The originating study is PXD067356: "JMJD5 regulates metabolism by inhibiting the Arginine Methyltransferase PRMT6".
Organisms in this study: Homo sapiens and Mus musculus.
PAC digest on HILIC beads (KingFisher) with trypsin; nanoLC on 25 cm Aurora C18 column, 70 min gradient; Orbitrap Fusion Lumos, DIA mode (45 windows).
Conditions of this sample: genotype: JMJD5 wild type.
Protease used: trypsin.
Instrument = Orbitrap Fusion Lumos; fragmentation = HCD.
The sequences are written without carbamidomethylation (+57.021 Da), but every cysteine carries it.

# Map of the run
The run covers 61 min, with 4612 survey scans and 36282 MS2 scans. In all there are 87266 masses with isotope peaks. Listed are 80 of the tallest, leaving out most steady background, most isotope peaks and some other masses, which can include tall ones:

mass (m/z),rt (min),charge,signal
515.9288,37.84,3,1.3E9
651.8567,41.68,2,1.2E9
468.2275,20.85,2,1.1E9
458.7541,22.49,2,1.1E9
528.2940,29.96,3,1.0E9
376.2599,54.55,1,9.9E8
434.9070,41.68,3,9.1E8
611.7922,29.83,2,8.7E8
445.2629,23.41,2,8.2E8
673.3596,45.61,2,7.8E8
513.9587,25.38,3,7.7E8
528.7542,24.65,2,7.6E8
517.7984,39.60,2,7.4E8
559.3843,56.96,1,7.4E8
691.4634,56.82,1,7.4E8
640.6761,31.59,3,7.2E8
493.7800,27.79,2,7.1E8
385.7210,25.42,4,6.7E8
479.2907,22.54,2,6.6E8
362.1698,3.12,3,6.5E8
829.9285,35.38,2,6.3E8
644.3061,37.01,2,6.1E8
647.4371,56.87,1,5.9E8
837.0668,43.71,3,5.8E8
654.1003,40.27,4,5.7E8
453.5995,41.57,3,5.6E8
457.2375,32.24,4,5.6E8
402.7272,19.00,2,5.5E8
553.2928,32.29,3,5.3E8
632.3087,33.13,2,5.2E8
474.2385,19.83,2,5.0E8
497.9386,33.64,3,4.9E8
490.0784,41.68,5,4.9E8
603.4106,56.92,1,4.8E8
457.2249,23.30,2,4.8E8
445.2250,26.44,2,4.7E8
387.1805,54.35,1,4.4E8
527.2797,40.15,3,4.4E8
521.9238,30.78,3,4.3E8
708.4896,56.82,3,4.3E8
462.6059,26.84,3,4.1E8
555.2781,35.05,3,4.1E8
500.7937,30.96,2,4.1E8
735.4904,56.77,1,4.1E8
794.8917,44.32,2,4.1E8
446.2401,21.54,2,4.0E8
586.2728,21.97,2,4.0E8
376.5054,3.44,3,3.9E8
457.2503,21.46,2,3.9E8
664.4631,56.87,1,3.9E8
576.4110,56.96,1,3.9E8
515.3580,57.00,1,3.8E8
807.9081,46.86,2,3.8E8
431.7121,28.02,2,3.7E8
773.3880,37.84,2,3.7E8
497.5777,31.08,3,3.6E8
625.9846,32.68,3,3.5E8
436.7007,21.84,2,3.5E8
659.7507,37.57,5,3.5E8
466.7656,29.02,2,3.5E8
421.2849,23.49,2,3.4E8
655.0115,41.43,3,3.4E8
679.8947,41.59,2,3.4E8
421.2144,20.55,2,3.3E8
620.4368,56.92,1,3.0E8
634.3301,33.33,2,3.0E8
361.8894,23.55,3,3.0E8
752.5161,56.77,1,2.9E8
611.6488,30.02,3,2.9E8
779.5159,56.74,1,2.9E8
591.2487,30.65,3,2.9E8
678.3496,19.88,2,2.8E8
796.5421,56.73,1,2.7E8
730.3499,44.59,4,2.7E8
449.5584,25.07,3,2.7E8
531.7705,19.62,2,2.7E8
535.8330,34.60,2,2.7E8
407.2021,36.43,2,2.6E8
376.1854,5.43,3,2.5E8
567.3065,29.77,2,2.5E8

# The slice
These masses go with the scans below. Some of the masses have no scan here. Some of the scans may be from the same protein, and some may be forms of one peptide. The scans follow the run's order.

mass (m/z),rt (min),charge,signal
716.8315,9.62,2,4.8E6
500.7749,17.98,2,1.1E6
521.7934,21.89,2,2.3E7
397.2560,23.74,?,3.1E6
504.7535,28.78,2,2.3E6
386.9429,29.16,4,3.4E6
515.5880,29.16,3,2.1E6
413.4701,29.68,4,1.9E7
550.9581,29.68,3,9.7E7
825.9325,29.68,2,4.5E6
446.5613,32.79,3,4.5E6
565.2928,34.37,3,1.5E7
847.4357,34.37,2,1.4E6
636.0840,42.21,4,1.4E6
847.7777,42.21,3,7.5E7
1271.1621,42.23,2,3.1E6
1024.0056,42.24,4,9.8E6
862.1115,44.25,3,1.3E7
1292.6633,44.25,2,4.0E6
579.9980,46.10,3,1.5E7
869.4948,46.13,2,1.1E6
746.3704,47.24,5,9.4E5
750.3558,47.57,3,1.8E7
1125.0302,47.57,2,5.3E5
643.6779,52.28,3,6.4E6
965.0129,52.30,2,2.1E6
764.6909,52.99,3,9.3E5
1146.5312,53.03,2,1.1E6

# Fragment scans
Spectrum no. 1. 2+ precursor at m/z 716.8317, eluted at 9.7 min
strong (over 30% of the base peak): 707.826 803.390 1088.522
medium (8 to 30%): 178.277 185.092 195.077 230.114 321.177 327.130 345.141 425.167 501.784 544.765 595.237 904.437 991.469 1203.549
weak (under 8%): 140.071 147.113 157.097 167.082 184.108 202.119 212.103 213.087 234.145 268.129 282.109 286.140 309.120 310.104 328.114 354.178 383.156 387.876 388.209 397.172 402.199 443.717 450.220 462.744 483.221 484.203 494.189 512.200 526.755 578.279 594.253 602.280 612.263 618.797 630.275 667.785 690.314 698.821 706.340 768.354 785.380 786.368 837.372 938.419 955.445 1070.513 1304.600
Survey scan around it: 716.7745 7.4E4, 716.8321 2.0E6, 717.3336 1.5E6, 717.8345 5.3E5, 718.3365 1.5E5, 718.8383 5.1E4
Peak assignments: 147.113 [y1], 157.097 [internal PS-CO], 167.082 [internal PS-H2O], 185.092 [internal PS], 202.119 [a2], 212.103 [b2-H2O], 213.087 [b2-NH3], 230.114 [b2], 234.145 [y2], 268.129 [internal PST-H2O], 286.140 [internal PST], 321.177 [y3], 327.130 [b3-H2O], 328.114 [b3-NH3], 345.141 [b3], 354.178 [internal PQQ], 402.199 [y7++], 425.167 [b4-NH3], 443.717 [y8-H2O++], 450.220 [y4], 483.221 [internal PQQE], 512.200 [b5-NH3], 544.765 [y10++], 578.279 [y5], 602.280 [y11++], 612.263 [b6-H2O], 630.275 [b6], 706.340 [y6], 707.826 [parent-H2O++], 785.380 [y7-H2O], 786.368 [y7-NH3], 803.390 [y7], 837.372 [b8-H2O], 904.437 [y8], 991.469 [y9], 1070.513 [y10-H2O], 1088.522 [y10], 1203.549 [y11], 1304.600 [y12]
Potential peptides:
* QTDPSTPQQESSK (0.99)
Protein: Cyclin-dependent kinase 13 (CDK13, Q14004)

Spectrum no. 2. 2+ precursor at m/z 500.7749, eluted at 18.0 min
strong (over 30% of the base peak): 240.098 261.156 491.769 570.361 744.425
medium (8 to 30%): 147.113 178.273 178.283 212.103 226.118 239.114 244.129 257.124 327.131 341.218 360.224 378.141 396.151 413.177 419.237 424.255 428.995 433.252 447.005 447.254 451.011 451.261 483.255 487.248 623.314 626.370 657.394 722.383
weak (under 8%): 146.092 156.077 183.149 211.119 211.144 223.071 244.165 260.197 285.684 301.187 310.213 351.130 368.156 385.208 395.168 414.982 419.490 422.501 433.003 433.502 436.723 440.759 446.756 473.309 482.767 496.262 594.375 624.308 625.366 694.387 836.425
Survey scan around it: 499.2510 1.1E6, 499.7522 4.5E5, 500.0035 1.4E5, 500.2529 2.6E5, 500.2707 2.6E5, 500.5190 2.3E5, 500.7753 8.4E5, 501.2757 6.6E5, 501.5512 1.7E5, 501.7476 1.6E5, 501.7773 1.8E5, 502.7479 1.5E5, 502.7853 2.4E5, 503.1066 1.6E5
Peak assignments: 147.113 [y1], 183.149 [internal PL-CO], 211.144 [internal PL], 239.114 [b2-H2O], 240.098 [b2-NH3], 244.129 [y2-NH3], 257.124 [b2], 261.156 [y2], 285.684 [y5++], 310.213 [internal PLV], 327.131 [b3-NH3], 360.224 [y3], 385.208 [internal SSPL], 413.177 [b4-H2O], 424.255 [internal PLVN], 473.309 [y4], 491.769 [parent-H2O++], 570.361 [y5], 623.314 [b6-H2O], 657.394 [y6], 722.383 [b7-H2O], 744.425 [y7], 836.425 [b8-H2O]
Potential peptides:
* QQSSPLVNK (0.99)
Protein: G patch domain-containing protein 1 (GPATCH1, Q9BRR8)

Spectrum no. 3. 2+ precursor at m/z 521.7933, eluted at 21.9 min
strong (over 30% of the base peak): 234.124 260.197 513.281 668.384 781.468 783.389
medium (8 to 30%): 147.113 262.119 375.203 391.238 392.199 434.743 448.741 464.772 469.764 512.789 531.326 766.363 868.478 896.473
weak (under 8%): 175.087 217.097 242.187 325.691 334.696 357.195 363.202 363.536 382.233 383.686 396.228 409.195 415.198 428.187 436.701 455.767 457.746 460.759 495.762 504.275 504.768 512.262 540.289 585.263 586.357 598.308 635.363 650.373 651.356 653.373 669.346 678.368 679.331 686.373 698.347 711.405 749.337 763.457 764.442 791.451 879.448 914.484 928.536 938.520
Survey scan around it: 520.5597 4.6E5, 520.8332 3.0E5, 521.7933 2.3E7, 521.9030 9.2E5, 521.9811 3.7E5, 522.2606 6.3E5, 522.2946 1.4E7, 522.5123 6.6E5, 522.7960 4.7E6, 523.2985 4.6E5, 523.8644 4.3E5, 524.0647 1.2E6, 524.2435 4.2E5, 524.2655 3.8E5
Peak assignments: 147.113 [y1], 234.124 [a2], 242.187 [y2-H2O], 260.197 [y2], 262.119 [b2], 325.691 [y5-H2O++], 334.696 [y5++], 357.195 [b3-H2O], 375.203 [b3], 382.233 [y6-H2O++], 383.686 [b6-NH3++], 391.238 [y6++], 392.199 [b6++], 409.195 [internal HRD], 448.741 [b7++], 455.767 [y7-H2O++], 464.772 [y7++], 512.262 [b4], 512.789 [parent-H2O++], 513.281 [parent-NH3++], 531.326 [y4], 650.373 [y5-H2O], 651.356 [y5-NH3], 668.384 [y5], 763.457 [y6-H2O], 764.442 [y6-NH3], 766.363 [b6-NH3], 781.468 [y6], 783.389 [b6], 868.478 [a7], 879.448 [b7-NH3], 896.473 [b7], 928.536 [y7]
Potential peptides:
* NFLHRDIK (0.70)
* NFIHRDIK (0.25)
The I/L forms fit the peaks equally well.
Protein: Cyclin-dependent kinase 13 (CDK13, Q14004) (or a close relative)

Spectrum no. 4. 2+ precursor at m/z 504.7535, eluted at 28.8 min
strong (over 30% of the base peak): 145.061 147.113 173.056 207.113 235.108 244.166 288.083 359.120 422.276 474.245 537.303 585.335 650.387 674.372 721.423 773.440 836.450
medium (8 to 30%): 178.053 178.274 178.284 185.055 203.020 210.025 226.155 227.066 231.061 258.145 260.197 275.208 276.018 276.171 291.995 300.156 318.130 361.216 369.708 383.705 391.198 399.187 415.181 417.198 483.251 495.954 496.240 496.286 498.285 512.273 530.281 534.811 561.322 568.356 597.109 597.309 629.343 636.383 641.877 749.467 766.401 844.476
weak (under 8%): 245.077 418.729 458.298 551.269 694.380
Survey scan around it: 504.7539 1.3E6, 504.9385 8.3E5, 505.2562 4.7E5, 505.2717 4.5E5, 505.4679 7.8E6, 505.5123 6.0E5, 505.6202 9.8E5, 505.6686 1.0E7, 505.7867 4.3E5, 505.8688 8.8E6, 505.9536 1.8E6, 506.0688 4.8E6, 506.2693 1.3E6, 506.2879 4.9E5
Peak assignments: 145.061 [a1], 147.113 [y1], 173.056 [b1], 275.208 [y2], 288.083 [b2], 300.156 [internal DAL], 359.120 [b3], 361.216 [y6++], 391.198 [internal DFK], 415.181 [internal DALD], 418.729 [y7++], 422.276 [y3], 496.240 [parent-NH3++], 537.303 [y4], 650.387 [y5], 721.423 [y6], 836.450 [y7]
Potential peptides:
* (+43.01)-EDALDFKK (0.90)
Protein: Cyclin-dependent kinase 13 (CDK13, Q14004)

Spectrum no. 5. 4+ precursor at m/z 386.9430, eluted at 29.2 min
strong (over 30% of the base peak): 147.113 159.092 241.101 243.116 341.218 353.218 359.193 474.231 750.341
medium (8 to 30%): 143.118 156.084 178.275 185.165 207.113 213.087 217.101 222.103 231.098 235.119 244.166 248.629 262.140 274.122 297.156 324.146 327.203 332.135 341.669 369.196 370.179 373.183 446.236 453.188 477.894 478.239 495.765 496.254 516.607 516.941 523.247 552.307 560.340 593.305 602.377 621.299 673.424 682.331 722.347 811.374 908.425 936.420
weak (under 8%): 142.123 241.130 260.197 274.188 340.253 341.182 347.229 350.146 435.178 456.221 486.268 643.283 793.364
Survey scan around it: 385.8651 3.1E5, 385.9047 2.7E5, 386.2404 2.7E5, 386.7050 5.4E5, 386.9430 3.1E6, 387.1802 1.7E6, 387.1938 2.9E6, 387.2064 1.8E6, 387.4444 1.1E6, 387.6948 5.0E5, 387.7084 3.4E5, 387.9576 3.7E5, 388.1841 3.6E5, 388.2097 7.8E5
Peak assignments: 147.113 [y1], 159.092 [imm(W)], 248.629 [y4++], 262.140 [y2], 341.182 [y3-H2O], 341.669 [y5++], 350.146 [internal HPD], 359.193 [y3], 373.183 [internal TRD], 435.178 [internal EWH-H2O], 453.188 [internal EWH], 474.231 [internal TRDT], 477.894 [y11+++], 478.239 [y4-H2O], 486.268 [b4], 496.254 [y4], 682.331 [y5], 793.364 [y6-H2O], 811.374 [y6]
Potential peptides:
* LTRDTFEWHPDK (0.99)
Protein: G patch domain-containing protein 1 (GPATCH1, Q9BRR8)

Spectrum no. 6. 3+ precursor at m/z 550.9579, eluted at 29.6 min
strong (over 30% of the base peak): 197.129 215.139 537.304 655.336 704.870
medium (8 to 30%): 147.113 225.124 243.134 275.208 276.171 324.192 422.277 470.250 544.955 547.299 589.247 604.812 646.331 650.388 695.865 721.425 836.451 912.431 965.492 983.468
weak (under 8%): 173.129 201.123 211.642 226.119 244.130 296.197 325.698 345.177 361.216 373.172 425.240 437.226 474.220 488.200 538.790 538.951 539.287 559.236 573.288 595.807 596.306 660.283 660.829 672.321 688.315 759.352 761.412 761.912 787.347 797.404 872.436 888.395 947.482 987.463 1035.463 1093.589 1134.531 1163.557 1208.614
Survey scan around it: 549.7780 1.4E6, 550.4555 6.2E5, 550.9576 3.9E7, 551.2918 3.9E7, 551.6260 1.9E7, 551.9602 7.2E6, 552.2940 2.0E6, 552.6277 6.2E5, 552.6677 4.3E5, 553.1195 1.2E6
Against scan 4, this peptide measures about 642.36 Da heavier. Shared peaks include that scan's y1, y2, y3, y4, y5, y6, y6++ and y7.
Peak assignments: 147.113 [y1], 173.129 [internal VT-CO], 201.123 [internal VT], 211.642 [y3++], 215.139 [a2], 225.124 [b2-H2O], 243.134 [b2], 244.130 [internal DK], 275.208 [y2], 276.171 [internal FK], 324.192 [b3-H2O], 325.698 [y5++], 345.177 [internal TDK], 361.216 [y6++], 373.172 [internal DKE], 422.277 [y3], 425.240 [b4-H2O], 437.226 [y11+++], 470.250 [y12+++], 474.220 [internal TDKE], 488.200 [internal DKED], 537.304 [y4], 538.790 [y9-NH3++], 539.287 [y9-NH3++ isotope], 544.955 [parent-H2O+++], 547.299 [y9++], 595.807 [y10-H2O++], 596.306 [y10-H2O++ isotope], 604.812 [y10++], 646.331 [y11-H2O++], 650.388 [y5], 655.336 [y11++], 695.865 [y12-H2O++], 704.870 [y12++], 721.425 [y6], 761.412 [y13++], 761.912 [y13++ isotope], 797.404 [b7-H2O], 836.451 [y7], 912.431 [b8-H2O], 947.482 [y8-H2O], 965.492 [y8], 983.468 [b9-H2O], 1093.589 [y9], 1208.614 [y10]
Potential peptides:
* EIVTDKEDALDFKK (0.99)
Protein: Cyclin-dependent kinase 13 (CDK13, Q14004)

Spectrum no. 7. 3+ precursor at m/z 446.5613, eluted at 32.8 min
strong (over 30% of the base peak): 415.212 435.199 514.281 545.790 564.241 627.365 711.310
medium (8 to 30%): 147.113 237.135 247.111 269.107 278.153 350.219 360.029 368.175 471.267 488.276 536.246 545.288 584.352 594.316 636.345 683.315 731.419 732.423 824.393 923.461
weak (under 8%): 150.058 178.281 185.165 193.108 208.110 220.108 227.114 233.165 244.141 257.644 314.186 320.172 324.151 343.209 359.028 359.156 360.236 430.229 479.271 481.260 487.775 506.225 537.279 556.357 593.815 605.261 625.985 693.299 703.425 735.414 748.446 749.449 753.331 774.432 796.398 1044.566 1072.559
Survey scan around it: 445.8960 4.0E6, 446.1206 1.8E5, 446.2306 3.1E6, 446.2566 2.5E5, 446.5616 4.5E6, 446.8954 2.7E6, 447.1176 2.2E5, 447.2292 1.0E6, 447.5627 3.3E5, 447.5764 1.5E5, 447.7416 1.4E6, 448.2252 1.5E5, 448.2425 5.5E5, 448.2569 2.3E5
Peak assignments: 147.113 [y1], 208.110 [y3++], 237.135 [internal VH], 257.644 [y4++], 269.107 [internal HM], 278.153 [y2], 314.186 [y5++], 320.172 [b2], 350.219 [internal LVH], 368.175 [internal VHM], 415.212 [y3], 435.199 [b3], 481.260 [internal LVHM], 514.281 [y4], 536.246 [a4], 564.241 [b4], 627.365 [y5], 683.315 [a5], 693.299 [b5-H2O], 711.310 [b5], 774.432 [y6], 796.398 [a6], 824.393 [b6], 923.461 [b7]
Potential peptides:
* RYDEFLVHMK (0.99)
Protein: G patch domain-containing protein 1 (GPATCH1, Q9BRR8)
Another precursor seems to contribute: SRVQLFKDDPM (3+, m/z 445.90): 150.058 [y1], 244.141 [b2], 247.111 [y2], 343.209 [b3], 471.267 [b4], 584.352 [b5], 605.261 [y5], 731.419 [b6]

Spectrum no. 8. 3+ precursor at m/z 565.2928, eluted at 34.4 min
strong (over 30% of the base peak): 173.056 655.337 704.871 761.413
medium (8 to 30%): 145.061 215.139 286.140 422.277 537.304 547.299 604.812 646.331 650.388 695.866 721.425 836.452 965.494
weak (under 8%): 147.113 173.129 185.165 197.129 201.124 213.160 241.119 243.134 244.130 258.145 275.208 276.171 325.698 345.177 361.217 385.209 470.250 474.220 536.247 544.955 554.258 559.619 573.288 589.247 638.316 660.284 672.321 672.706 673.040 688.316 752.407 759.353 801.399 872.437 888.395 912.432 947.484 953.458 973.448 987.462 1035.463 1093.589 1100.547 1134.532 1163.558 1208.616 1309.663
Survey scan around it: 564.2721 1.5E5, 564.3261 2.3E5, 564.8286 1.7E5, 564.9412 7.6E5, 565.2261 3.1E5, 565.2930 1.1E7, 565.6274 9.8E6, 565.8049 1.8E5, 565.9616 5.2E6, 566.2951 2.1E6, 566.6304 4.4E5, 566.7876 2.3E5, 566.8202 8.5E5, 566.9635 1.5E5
Against scan 6, this peptide measures about 43.00 Da heavier. The peaks in common include that scan's y9, y9++, y10, y10++, y11++, y12++, y12+++ and y13++. Moved by the same mass: scan 6's b2 to 286.140.
Peak assignments: 145.061 [a1], 147.113 [y1], 173.056 [b1], 173.129 [internal VT-CO], 185.165 [internal IV-CO], 201.124 [internal VT], 213.160 [internal IV], 244.130 [internal DK], 258.145 [a2], 275.208 [y2], 276.171 [internal FK], 286.140 [b2], 325.698 [y5++], 345.177 [internal TDK], 361.217 [y6++], 385.209 [b3], 422.277 [y3], 470.250 [y12+++], 474.220 [internal TDKE], 537.304 [y4], 547.299 [y9++], 559.619 [parent-NH3+++], 604.812 [y10++], 646.331 [y11-H2O++], 650.388 [y5], 655.337 [y11++], 695.866 [y12-H2O++], 704.871 [y12++], 721.425 [y6], 752.407 [y13-H2O++], 761.413 [y13++], 836.452 [y7], 947.484 [y8-H2O], 965.494 [y8], 973.448 [b8], 1093.589 [y9], 1208.616 [y10], 1309.663 [y11]
Potential peptides:
* (+43.01)-EIVTDKEDALDFKK (0.90)
Protein: Cyclin-dependent kinase 13 (CDK13, Q14004)

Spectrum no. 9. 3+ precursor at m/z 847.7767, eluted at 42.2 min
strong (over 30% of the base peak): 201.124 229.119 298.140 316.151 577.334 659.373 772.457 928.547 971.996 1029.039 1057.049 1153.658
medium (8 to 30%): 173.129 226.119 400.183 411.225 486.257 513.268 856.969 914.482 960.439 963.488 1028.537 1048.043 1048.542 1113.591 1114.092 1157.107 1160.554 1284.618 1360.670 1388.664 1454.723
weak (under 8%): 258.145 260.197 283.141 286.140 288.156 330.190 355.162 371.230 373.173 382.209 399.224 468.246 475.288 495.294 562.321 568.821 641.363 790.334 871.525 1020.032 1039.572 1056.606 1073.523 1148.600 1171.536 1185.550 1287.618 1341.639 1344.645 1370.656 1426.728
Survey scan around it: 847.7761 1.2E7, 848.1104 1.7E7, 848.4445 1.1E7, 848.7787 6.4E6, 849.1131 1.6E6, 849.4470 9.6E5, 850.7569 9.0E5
Peak assignments: 201.124 [a2], 226.119 [internal PQ], 229.119 [b2], 258.145 [internal SLG], 260.197 [y2], 283.141 [internal PQG], 286.140 [internal GLD], 288.156 [a3], 298.140 [b3-H2O], 316.151 [b3], 330.190 [y6++], 371.230 [y3-NH3], 382.209 [internal PQGV], 399.224 [internal LGLD], 400.183 [internal PSSQ], 411.225 [b4-H2O], 468.246 [b5-H2O], 475.288 [y4], 486.257 [b5], 495.294 [internal PQGVL], 513.268 [internal PSSQL], 562.321 [y5], 568.821 [y11-NH3++], 577.334 [y11++], 641.363 [y6-H2O], 659.373 [y6], 772.457 [y7], 856.969 [y16++], 871.525 [y8], 914.482 [y17++], 928.547 [y9], 963.488 [y18-NH3++], 971.996 [y18++], 1020.032 [y19-NH3++], 1028.537 [y19++], 1029.039 [y19++ isotope], 1039.572 [y10-NH3], 1048.043 [y20-H2O++], 1048.542 [y20-NH3++], 1056.606 [y10], 1057.049 [y20++], 1113.591 [y21++], 1114.092 [y21++ isotope], 1148.600 [y22-NH3++], 1153.658 [y11], 1157.107 [y22++], 1287.618 [b12], 1360.670 [a13], 1370.656 [b13-H2O], 1388.664 [b13]
Potential peptides:
* DLSLGLDDSRTNTPQGVLPSSQLK (0.99)
Protein: Cyclin-dependent kinase 13 (CDK13, Q14004)

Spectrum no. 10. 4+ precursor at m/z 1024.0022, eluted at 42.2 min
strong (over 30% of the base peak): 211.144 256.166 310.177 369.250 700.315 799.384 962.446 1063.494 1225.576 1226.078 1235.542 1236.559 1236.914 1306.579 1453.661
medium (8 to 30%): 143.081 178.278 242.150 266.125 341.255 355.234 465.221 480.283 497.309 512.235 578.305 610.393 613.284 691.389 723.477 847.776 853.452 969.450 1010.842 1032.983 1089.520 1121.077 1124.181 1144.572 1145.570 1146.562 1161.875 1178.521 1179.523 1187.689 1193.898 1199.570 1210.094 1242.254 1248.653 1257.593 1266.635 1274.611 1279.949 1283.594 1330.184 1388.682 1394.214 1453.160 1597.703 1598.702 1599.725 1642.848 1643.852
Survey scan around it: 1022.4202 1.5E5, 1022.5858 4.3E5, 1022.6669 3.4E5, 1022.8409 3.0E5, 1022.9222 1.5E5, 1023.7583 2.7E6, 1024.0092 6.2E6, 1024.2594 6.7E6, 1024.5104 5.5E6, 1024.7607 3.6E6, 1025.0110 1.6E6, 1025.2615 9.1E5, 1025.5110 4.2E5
Peak assignments: 143.081 [b2], 242.150 [internal LQ], 256.166 [b3], 266.125 [internal QH], 310.177 [y2], 341.255 [a4], 355.234 [internal LLQ], 369.250 [b4], 465.221 [internal AQHQ], 480.283 [b5-NH3], 497.309 [b5], 512.235 [y4], 610.393 [b6], 613.284 [y5], 700.315 [y6], 723.477 [b7], 799.384 [y7], 962.446 [y8], 1010.842 [b28+++], 1063.494 [y9], 1124.181 [y30+++], 1161.875 [y31+++], 1178.521 [y10], 1179.523 [y10 isotope], 1187.689 [b11], 1199.570 [y32+++], 1226.078 [y22++], 1235.542 [y11], 1242.254 [y33+++], 1248.653 [b23++], 1279.949 [y34+++], 1283.594 [y23++], 1306.579 [y12], 1330.184 [b24++], 1394.214 [b25++], 1453.661 [y26++], 1597.703 [y14], 1598.702 [y14 isotope], 1642.848 [b15], 1643.852 [b15 isotope]
Potential peptides:
* AALLQLLAQHQPQDDPKR(+0.98)EGGIDYQAGDTYVSTSDYK (0.55)
* AALLQLLAQHQPQ(+0.98)DDPKREGGIDYQAGDTYVSTSDYK (0.15)
* anything else (0.30)
Positional isomers that this scan does not fully resolve.
Protein: Cyclin-dependent kinase 13 (CDK13, Q14004), if the peptide is right

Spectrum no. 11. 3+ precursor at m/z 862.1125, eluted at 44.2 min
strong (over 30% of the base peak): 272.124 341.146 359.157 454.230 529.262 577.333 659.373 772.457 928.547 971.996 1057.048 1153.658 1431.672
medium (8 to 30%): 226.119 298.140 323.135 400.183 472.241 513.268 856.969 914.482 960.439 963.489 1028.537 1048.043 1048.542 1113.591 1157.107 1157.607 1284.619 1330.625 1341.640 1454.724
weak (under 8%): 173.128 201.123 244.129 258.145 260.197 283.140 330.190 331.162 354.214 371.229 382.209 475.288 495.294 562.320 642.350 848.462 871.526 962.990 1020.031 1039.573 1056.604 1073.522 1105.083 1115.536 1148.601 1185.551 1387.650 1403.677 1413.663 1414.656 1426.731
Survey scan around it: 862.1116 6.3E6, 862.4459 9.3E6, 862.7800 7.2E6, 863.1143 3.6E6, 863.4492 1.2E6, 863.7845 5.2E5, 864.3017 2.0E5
Compared with scan 9, this peptide measures about 43.01 Da heavier. Recurring here: scan 9's y11++, y16++, y17++, y18++, y19++, y20++, y21++ and y22++. Moved by the same mass: that scan's b2 to 272.124, b3 to 359.157, b5 to 529.262, b12 to 1330.625, b13 to 1431.672.
Peak assignments: 173.128 [internal LS-CO], 201.123 [internal LS], 226.119 [internal PQ], 244.129 [a2], 258.145 [internal SLG], 260.197 [y2], 272.124 [b2], 283.140 [internal PQG], 330.190 [y6++], 331.162 [a3], 341.146 [b3-H2O], 359.157 [b3], 371.229 [y3-NH3], 382.209 [internal PQGV], 400.183 [internal PSSQ], 454.230 [b4-H2O], 472.241 [b4], 475.288 [y4], 495.294 [internal PQGVL], 513.268 [internal PSSQL], 529.262 [b5], 562.320 [y5], 577.333 [y11++], 642.350 [b6], 659.373 [y6], 772.457 [y7], 848.462 [y16-NH3++], 856.969 [y16++], 871.526 [y8], 914.482 [y17++], 928.547 [y9], 962.990 [y18-H2O++], 963.489 [b18++], 971.996 [y18++], 1020.031 [y19-NH3++], 1028.537 [y19++], 1039.573 [y10-NH3], 1048.043 [y20-H2O++], 1048.542 [y20-NH3++], 1056.604 [y10], 1057.048 [y20++], 1105.083 [y21-NH3++], 1113.591 [y21++], 1115.536 [b10], 1148.601 [y22-NH3++], 1153.658 [y11], 1157.107 [y22++], 1157.607 [y22++ isotope], 1330.625 [b12], 1403.677 [a13], 1413.663 [b13-H2O], 1414.656 [b13-NH3], 1431.672 [b13]
Potential peptides:
* (+43.01)-DLSLGLDDSRTNTPQGVLPSSQLK (0.85)
* anything else (0.15)
Protein: Cyclin-dependent kinase 13 (CDK13, Q14004)

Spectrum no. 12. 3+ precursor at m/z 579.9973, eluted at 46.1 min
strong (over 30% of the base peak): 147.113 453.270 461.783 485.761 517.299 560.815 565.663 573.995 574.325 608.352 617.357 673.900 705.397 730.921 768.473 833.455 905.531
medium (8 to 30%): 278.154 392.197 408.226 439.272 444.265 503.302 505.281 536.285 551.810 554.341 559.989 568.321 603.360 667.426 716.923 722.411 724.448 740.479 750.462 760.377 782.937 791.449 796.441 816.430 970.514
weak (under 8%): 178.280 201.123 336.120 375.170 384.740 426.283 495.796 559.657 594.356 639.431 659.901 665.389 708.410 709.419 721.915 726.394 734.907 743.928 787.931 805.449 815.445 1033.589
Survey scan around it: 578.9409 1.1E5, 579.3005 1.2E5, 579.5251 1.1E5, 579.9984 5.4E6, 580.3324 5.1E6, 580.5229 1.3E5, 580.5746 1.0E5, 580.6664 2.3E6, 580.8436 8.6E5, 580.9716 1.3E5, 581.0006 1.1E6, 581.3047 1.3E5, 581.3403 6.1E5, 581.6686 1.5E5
Peak assignments: 147.113 [y1], 201.123 [internal SI], 278.154 [y2], 375.170 [y3-NH3], 384.740 [b6++], 392.197 [y3], 408.226 [y7-H2O++], 426.283 [b3], 444.265 [b7-H2O++], 453.270 [b7++], 485.761 [y8++], 505.281 [y4], 517.299 [b8++], 536.285 [y9++], 551.810 [b9-H2O++], 554.341 [b4], 560.815 [b9++], 573.995 [parent-H2O+++], 574.325 [parent-NH3+++], 608.352 [b10-H2O++], 617.357 [b10++], 639.431 [a5], 665.389 [b11-NH3++], 667.426 [b5], 673.900 [b11++], 705.397 [y6], 721.915 [b12-H2O++], 722.411 [b12-NH3++], 726.394 [y12-NH3++], 730.921 [b12++], 734.907 [y12++], 740.479 [a6], 750.462 [b6-H2O], 768.473 [b6], 782.937 [y13-NH3++], 787.931 [b13-NH3++], 791.449 [y13++], 796.441 [b13++], 815.445 [y7-H2O], 816.430 [y7-NH3], 833.455 [y7], 905.531 [b7], 970.514 [y8], 1033.589 [b8]
Potential peptides:
* (+43.01)-ILRQLTHQSIINMK (0.90)
Protein: Cyclin-dependent kinase 13 (CDK13, Q14004)

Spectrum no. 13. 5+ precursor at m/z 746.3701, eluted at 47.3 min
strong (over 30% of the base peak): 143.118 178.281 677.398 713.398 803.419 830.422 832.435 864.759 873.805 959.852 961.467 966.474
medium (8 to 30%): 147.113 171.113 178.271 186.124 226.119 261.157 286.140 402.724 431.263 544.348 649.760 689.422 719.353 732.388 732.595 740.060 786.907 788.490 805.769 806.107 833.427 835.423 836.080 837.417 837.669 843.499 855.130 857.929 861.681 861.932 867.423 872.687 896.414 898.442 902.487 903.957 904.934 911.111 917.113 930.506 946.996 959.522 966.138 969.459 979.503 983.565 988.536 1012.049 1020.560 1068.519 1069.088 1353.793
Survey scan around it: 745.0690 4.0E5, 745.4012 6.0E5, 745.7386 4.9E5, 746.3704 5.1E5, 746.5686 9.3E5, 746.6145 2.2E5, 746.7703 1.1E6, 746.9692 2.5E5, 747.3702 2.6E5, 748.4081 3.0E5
Peak assignments: 143.118 [a2], 147.113 [y1], 171.113 [b2], 261.157 [y2], 286.140 [b3], 431.263 [y4], 544.348 [y5], 719.353 [b7], 786.907 [y16++], 830.422 [y17++], 832.435 [b8], 843.499 [y8], 896.414 [b17-NH3++], 903.957 [y18++], 904.934 [b17++], 917.113 [y27+++], 961.467 [b18++], 966.138 [y28+++], 966.474 [y28+++ isotope], 979.503 [b9]
Potential peptides:
* GLDPHQALFGTSGEHFNLFSGGSERAGDLGEIGLNK (0.90)
Protein: G patch domain-containing protein 1 (GPATCH1, Q9BRR8)

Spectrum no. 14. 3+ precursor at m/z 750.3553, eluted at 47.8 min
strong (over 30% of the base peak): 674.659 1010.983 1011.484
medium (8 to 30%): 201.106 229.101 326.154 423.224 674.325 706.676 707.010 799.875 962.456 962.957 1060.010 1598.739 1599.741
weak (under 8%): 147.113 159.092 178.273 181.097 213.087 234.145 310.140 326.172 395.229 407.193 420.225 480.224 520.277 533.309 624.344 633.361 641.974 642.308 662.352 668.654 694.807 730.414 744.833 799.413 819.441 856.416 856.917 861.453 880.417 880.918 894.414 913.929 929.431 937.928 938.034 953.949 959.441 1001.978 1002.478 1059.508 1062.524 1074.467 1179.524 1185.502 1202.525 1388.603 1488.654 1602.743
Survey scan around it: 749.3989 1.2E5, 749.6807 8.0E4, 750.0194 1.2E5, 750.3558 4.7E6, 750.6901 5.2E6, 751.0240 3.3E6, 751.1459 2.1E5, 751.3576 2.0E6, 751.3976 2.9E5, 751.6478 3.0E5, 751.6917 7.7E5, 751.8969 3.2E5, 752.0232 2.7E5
Peak assignments: 147.113 [y1], 159.092 [imm(W)], 201.106 [a2], 229.101 [b2], 234.145 [y2], 310.140 [internal PPD], 326.154 [b3], 326.172 [internal PDL], 407.193 [internal PPPD], 420.225 [y3], 423.224 [internal PPDL], 480.224 [y7++], 520.277 [internal PPPDL], 533.309 [y4], 633.361 [internal PPDLPL], 641.974 [y15+++], 642.308 [y15+++ isotope], 662.352 [y5], 674.325 [y16+++], 674.659 [y16+++ isotope], 694.807 [y10++], 706.676 [y17+++], 707.010 [y17+++ isotope], 799.413 [y6], 799.875 [y12++], 856.416 [y13++], 856.917 [y13++ isotope], 861.453 [b8], 913.929 [y14++], 953.949 [y15-NH3++], 959.441 [y7], 962.456 [y15++], 962.957 [y15++ isotope], 1001.978 [y16-H2O++], 1002.478 [y16-NH3++], 1010.983 [y16++], 1011.484 [y16++ isotope], 1059.508 [y17++], 1060.010 [y17++ isotope], 1074.467 [y8], 1185.502 [y9-NH3], 1202.525 [y9], 1388.603 [y10], 1598.739 [y12], 1599.741 [y12 isotope]
Potential peptides:
* MPPPDLPLWQDCHELWSK (0.99)
Protein: Cyclin-dependent kinase 13 (CDK13, Q14004)

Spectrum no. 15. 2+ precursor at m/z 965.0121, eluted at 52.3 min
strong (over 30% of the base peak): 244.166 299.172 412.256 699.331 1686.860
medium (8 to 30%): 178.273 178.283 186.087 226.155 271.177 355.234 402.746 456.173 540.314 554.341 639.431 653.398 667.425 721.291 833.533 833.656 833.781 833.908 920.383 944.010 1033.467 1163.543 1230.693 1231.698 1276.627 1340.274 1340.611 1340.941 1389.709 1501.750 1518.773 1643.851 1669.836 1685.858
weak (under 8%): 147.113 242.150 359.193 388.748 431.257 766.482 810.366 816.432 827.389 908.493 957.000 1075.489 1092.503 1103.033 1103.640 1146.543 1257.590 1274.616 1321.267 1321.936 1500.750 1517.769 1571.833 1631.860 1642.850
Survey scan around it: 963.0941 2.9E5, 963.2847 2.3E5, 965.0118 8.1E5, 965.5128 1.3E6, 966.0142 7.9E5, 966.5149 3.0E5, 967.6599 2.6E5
Peak assignments: 147.113 [y1], 186.087 [b2], 226.155 [y2-H2O], 242.150 [internal LQ], 244.166 [y2], 271.177 [a3], 299.172 [b3], 355.234 [internal LLQ], 359.193 [y3], 412.256 [b4], 456.173 [internal PQDD], 540.314 [b5], 653.398 [b6], 699.331 [y6], 766.482 [b7], 810.366 [y7-NH3], 827.389 [y7], 1075.489 [y9-NH3], 1092.503 [y9], 1163.543 [y10], 1230.693 [b11], 1231.698 [b11 isotope], 1276.627 [y11], 1389.709 [y12], 1500.750 [y13-NH3], 1501.750 [y13-NH3 isotope], 1517.769 [y13], 1685.858 [b15], 1686.860 [b15 isotope]
Potential peptides:
* (+43.01)-AALLQLLAQHQPQDDPK (0.90)
Protein: Cyclin-dependent kinase 13 (CDK13, Q14004)

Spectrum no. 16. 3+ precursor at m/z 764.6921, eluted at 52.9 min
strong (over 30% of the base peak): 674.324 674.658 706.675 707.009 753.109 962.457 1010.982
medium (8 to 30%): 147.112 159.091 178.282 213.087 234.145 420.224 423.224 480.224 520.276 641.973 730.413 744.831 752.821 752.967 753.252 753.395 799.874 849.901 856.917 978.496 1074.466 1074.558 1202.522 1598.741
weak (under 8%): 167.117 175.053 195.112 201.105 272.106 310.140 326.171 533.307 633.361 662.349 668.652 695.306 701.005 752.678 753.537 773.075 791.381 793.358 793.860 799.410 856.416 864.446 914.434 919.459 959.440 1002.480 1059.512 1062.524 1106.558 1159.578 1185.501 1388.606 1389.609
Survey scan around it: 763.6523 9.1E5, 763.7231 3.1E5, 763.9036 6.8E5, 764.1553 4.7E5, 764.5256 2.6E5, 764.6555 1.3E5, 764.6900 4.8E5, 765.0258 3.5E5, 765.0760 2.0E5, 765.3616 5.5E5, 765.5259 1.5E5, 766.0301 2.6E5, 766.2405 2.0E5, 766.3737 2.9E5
Relative to scan 14, the neutral mass is about 43.01 Da heavier. Recurring here: scan 14's y12++, y13++, y15++, y15+++, y16++, y16+++, y17++ and y17+++. Shifted by that mass: scan 14's b2 to 272.106.
Peak assignments: 147.112 [y1], 159.091 [imm(W)], 175.053 [b1], 234.145 [y2], 272.106 [b2], 310.140 [internal PPD], 326.171 [internal PDL], 420.224 [y3], 423.224 [internal PPDL], 480.224 [y7++], 520.276 [internal PPPDL], 533.307 [y4], 633.361 [internal PPDLPL], 641.973 [y15+++], 662.349 [y5], 674.324 [y16+++], 674.658 [y16+++ isotope], 706.675 [y17+++], 707.009 [y17+++ isotope], 791.381 [b7], 799.410 [y6], 799.874 [y12++], 856.416 [y13++], 856.917 [y13++ isotope], 959.440 [y7], 962.457 [y15++], 1010.982 [y16++], 1059.512 [y17++], 1074.466 [y8], 1185.501 [y9-NH3], 1202.522 [y9], 1388.606 [y10], 1389.609 [y10 isotope], 1598.741 [y12]
Potential peptides:
* (+43.01)-MPPPDLPLWQDCHELWSK (0.85)
* anything else (0.15)
Protein: Cyclin-dependent kinase 13 (CDK13, Q14004)

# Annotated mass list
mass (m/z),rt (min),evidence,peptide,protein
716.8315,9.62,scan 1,QTDPSTPQQESSK,CDK13
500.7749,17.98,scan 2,QQSSPLVNK,GPATCH1
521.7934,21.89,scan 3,NFLHRDIK (I or L uncertain),CDK13 (or a close relative)
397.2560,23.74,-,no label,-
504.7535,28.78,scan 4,(+43.01)-EDALDFKK,CDK13
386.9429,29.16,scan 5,LTRDTFEWHPDK,GPATCH1
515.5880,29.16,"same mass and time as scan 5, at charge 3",LTRDTFEWHPDK,GPATCH1
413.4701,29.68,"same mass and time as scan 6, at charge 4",EIVTDKEDALDFKK,CDK13
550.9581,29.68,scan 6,EIVTDKEDALDFKK,CDK13
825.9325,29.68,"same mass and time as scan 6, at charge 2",EIVTDKEDALDFKK,CDK13
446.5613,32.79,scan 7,RYDEFLVHMK,GPATCH1
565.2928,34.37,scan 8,(+43.01)-EIVTDKEDALDFKK,CDK13
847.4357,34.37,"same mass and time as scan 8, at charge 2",(+43.01)-EIVTDKEDALDFKK,CDK13
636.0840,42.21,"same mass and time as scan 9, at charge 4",DLSLGLDDSRTNTPQGVLPSSQLK,CDK13
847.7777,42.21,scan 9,DLSLGLDDSRTNTPQGVLPSSQLK,CDK13
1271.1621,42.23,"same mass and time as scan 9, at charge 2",DLSLGLDDSRTNTPQGVLPSSQLK,CDK13
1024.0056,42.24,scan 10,AALLQLLAQHQPQDDPKR(+0.98)EGGIDYQAGDTYVSTSDYK (uncertain),"CDK13, if the peptide is right"
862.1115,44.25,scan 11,(+43.01)-DLSLGLDDSRTNTPQGVLPSSQLK,CDK13
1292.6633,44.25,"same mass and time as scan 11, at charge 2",(+43.01)-DLSLGLDDSRTNTPQGVLPSSQLK,CDK13
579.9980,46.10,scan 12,(+43.01)-ILRQLTHQSIINMK,CDK13
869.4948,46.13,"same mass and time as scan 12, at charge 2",(+43.01)-ILRQLTHQSIINMK,CDK13
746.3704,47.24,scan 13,GLDPHQALFGTSGEHFNLFSGGSERAGDLGEIGLNK,GPATCH1
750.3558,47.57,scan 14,MPPPDLPLWQDCHELWSK,CDK13
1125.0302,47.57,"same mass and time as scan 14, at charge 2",MPPPDLPLWQDCHELWSK,CDK13
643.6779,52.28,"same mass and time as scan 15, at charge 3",(+43.01)-AALLQLLAQHQPQDDPK,CDK13
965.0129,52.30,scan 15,(+43.01)-AALLQLLAQHQPQDDPK,CDK13
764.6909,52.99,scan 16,(+43.01)-MPPPDLPLWQDCHELWSK,CDK13
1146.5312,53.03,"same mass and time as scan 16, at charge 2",(+43.01)-MPPPDLPLWQDCHELWSK,CDK13

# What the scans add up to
- Scans 1, 3, 4, 6, 8, 9, 11, 12, 14, 15 and 16: 8 peptides of Cyclin-dependent kinase 13 (CDK13, Q14004). These scans cover residues 755-782, 832-839, 1006-1023, 1046-1069, 1142-1154 and 1300-1316 of its 1512 residues. 1 of the peptides could also come from a close relative. Scan 10 may belong here too.
- Scans 2, 5, 7 and 13: 4 peptides of G patch domain-containing protein 1 (GPATCH1, Q9BRR8). These scans cover residues 240-275, 515-524, 606-617 and 712-720 of its 931 residues.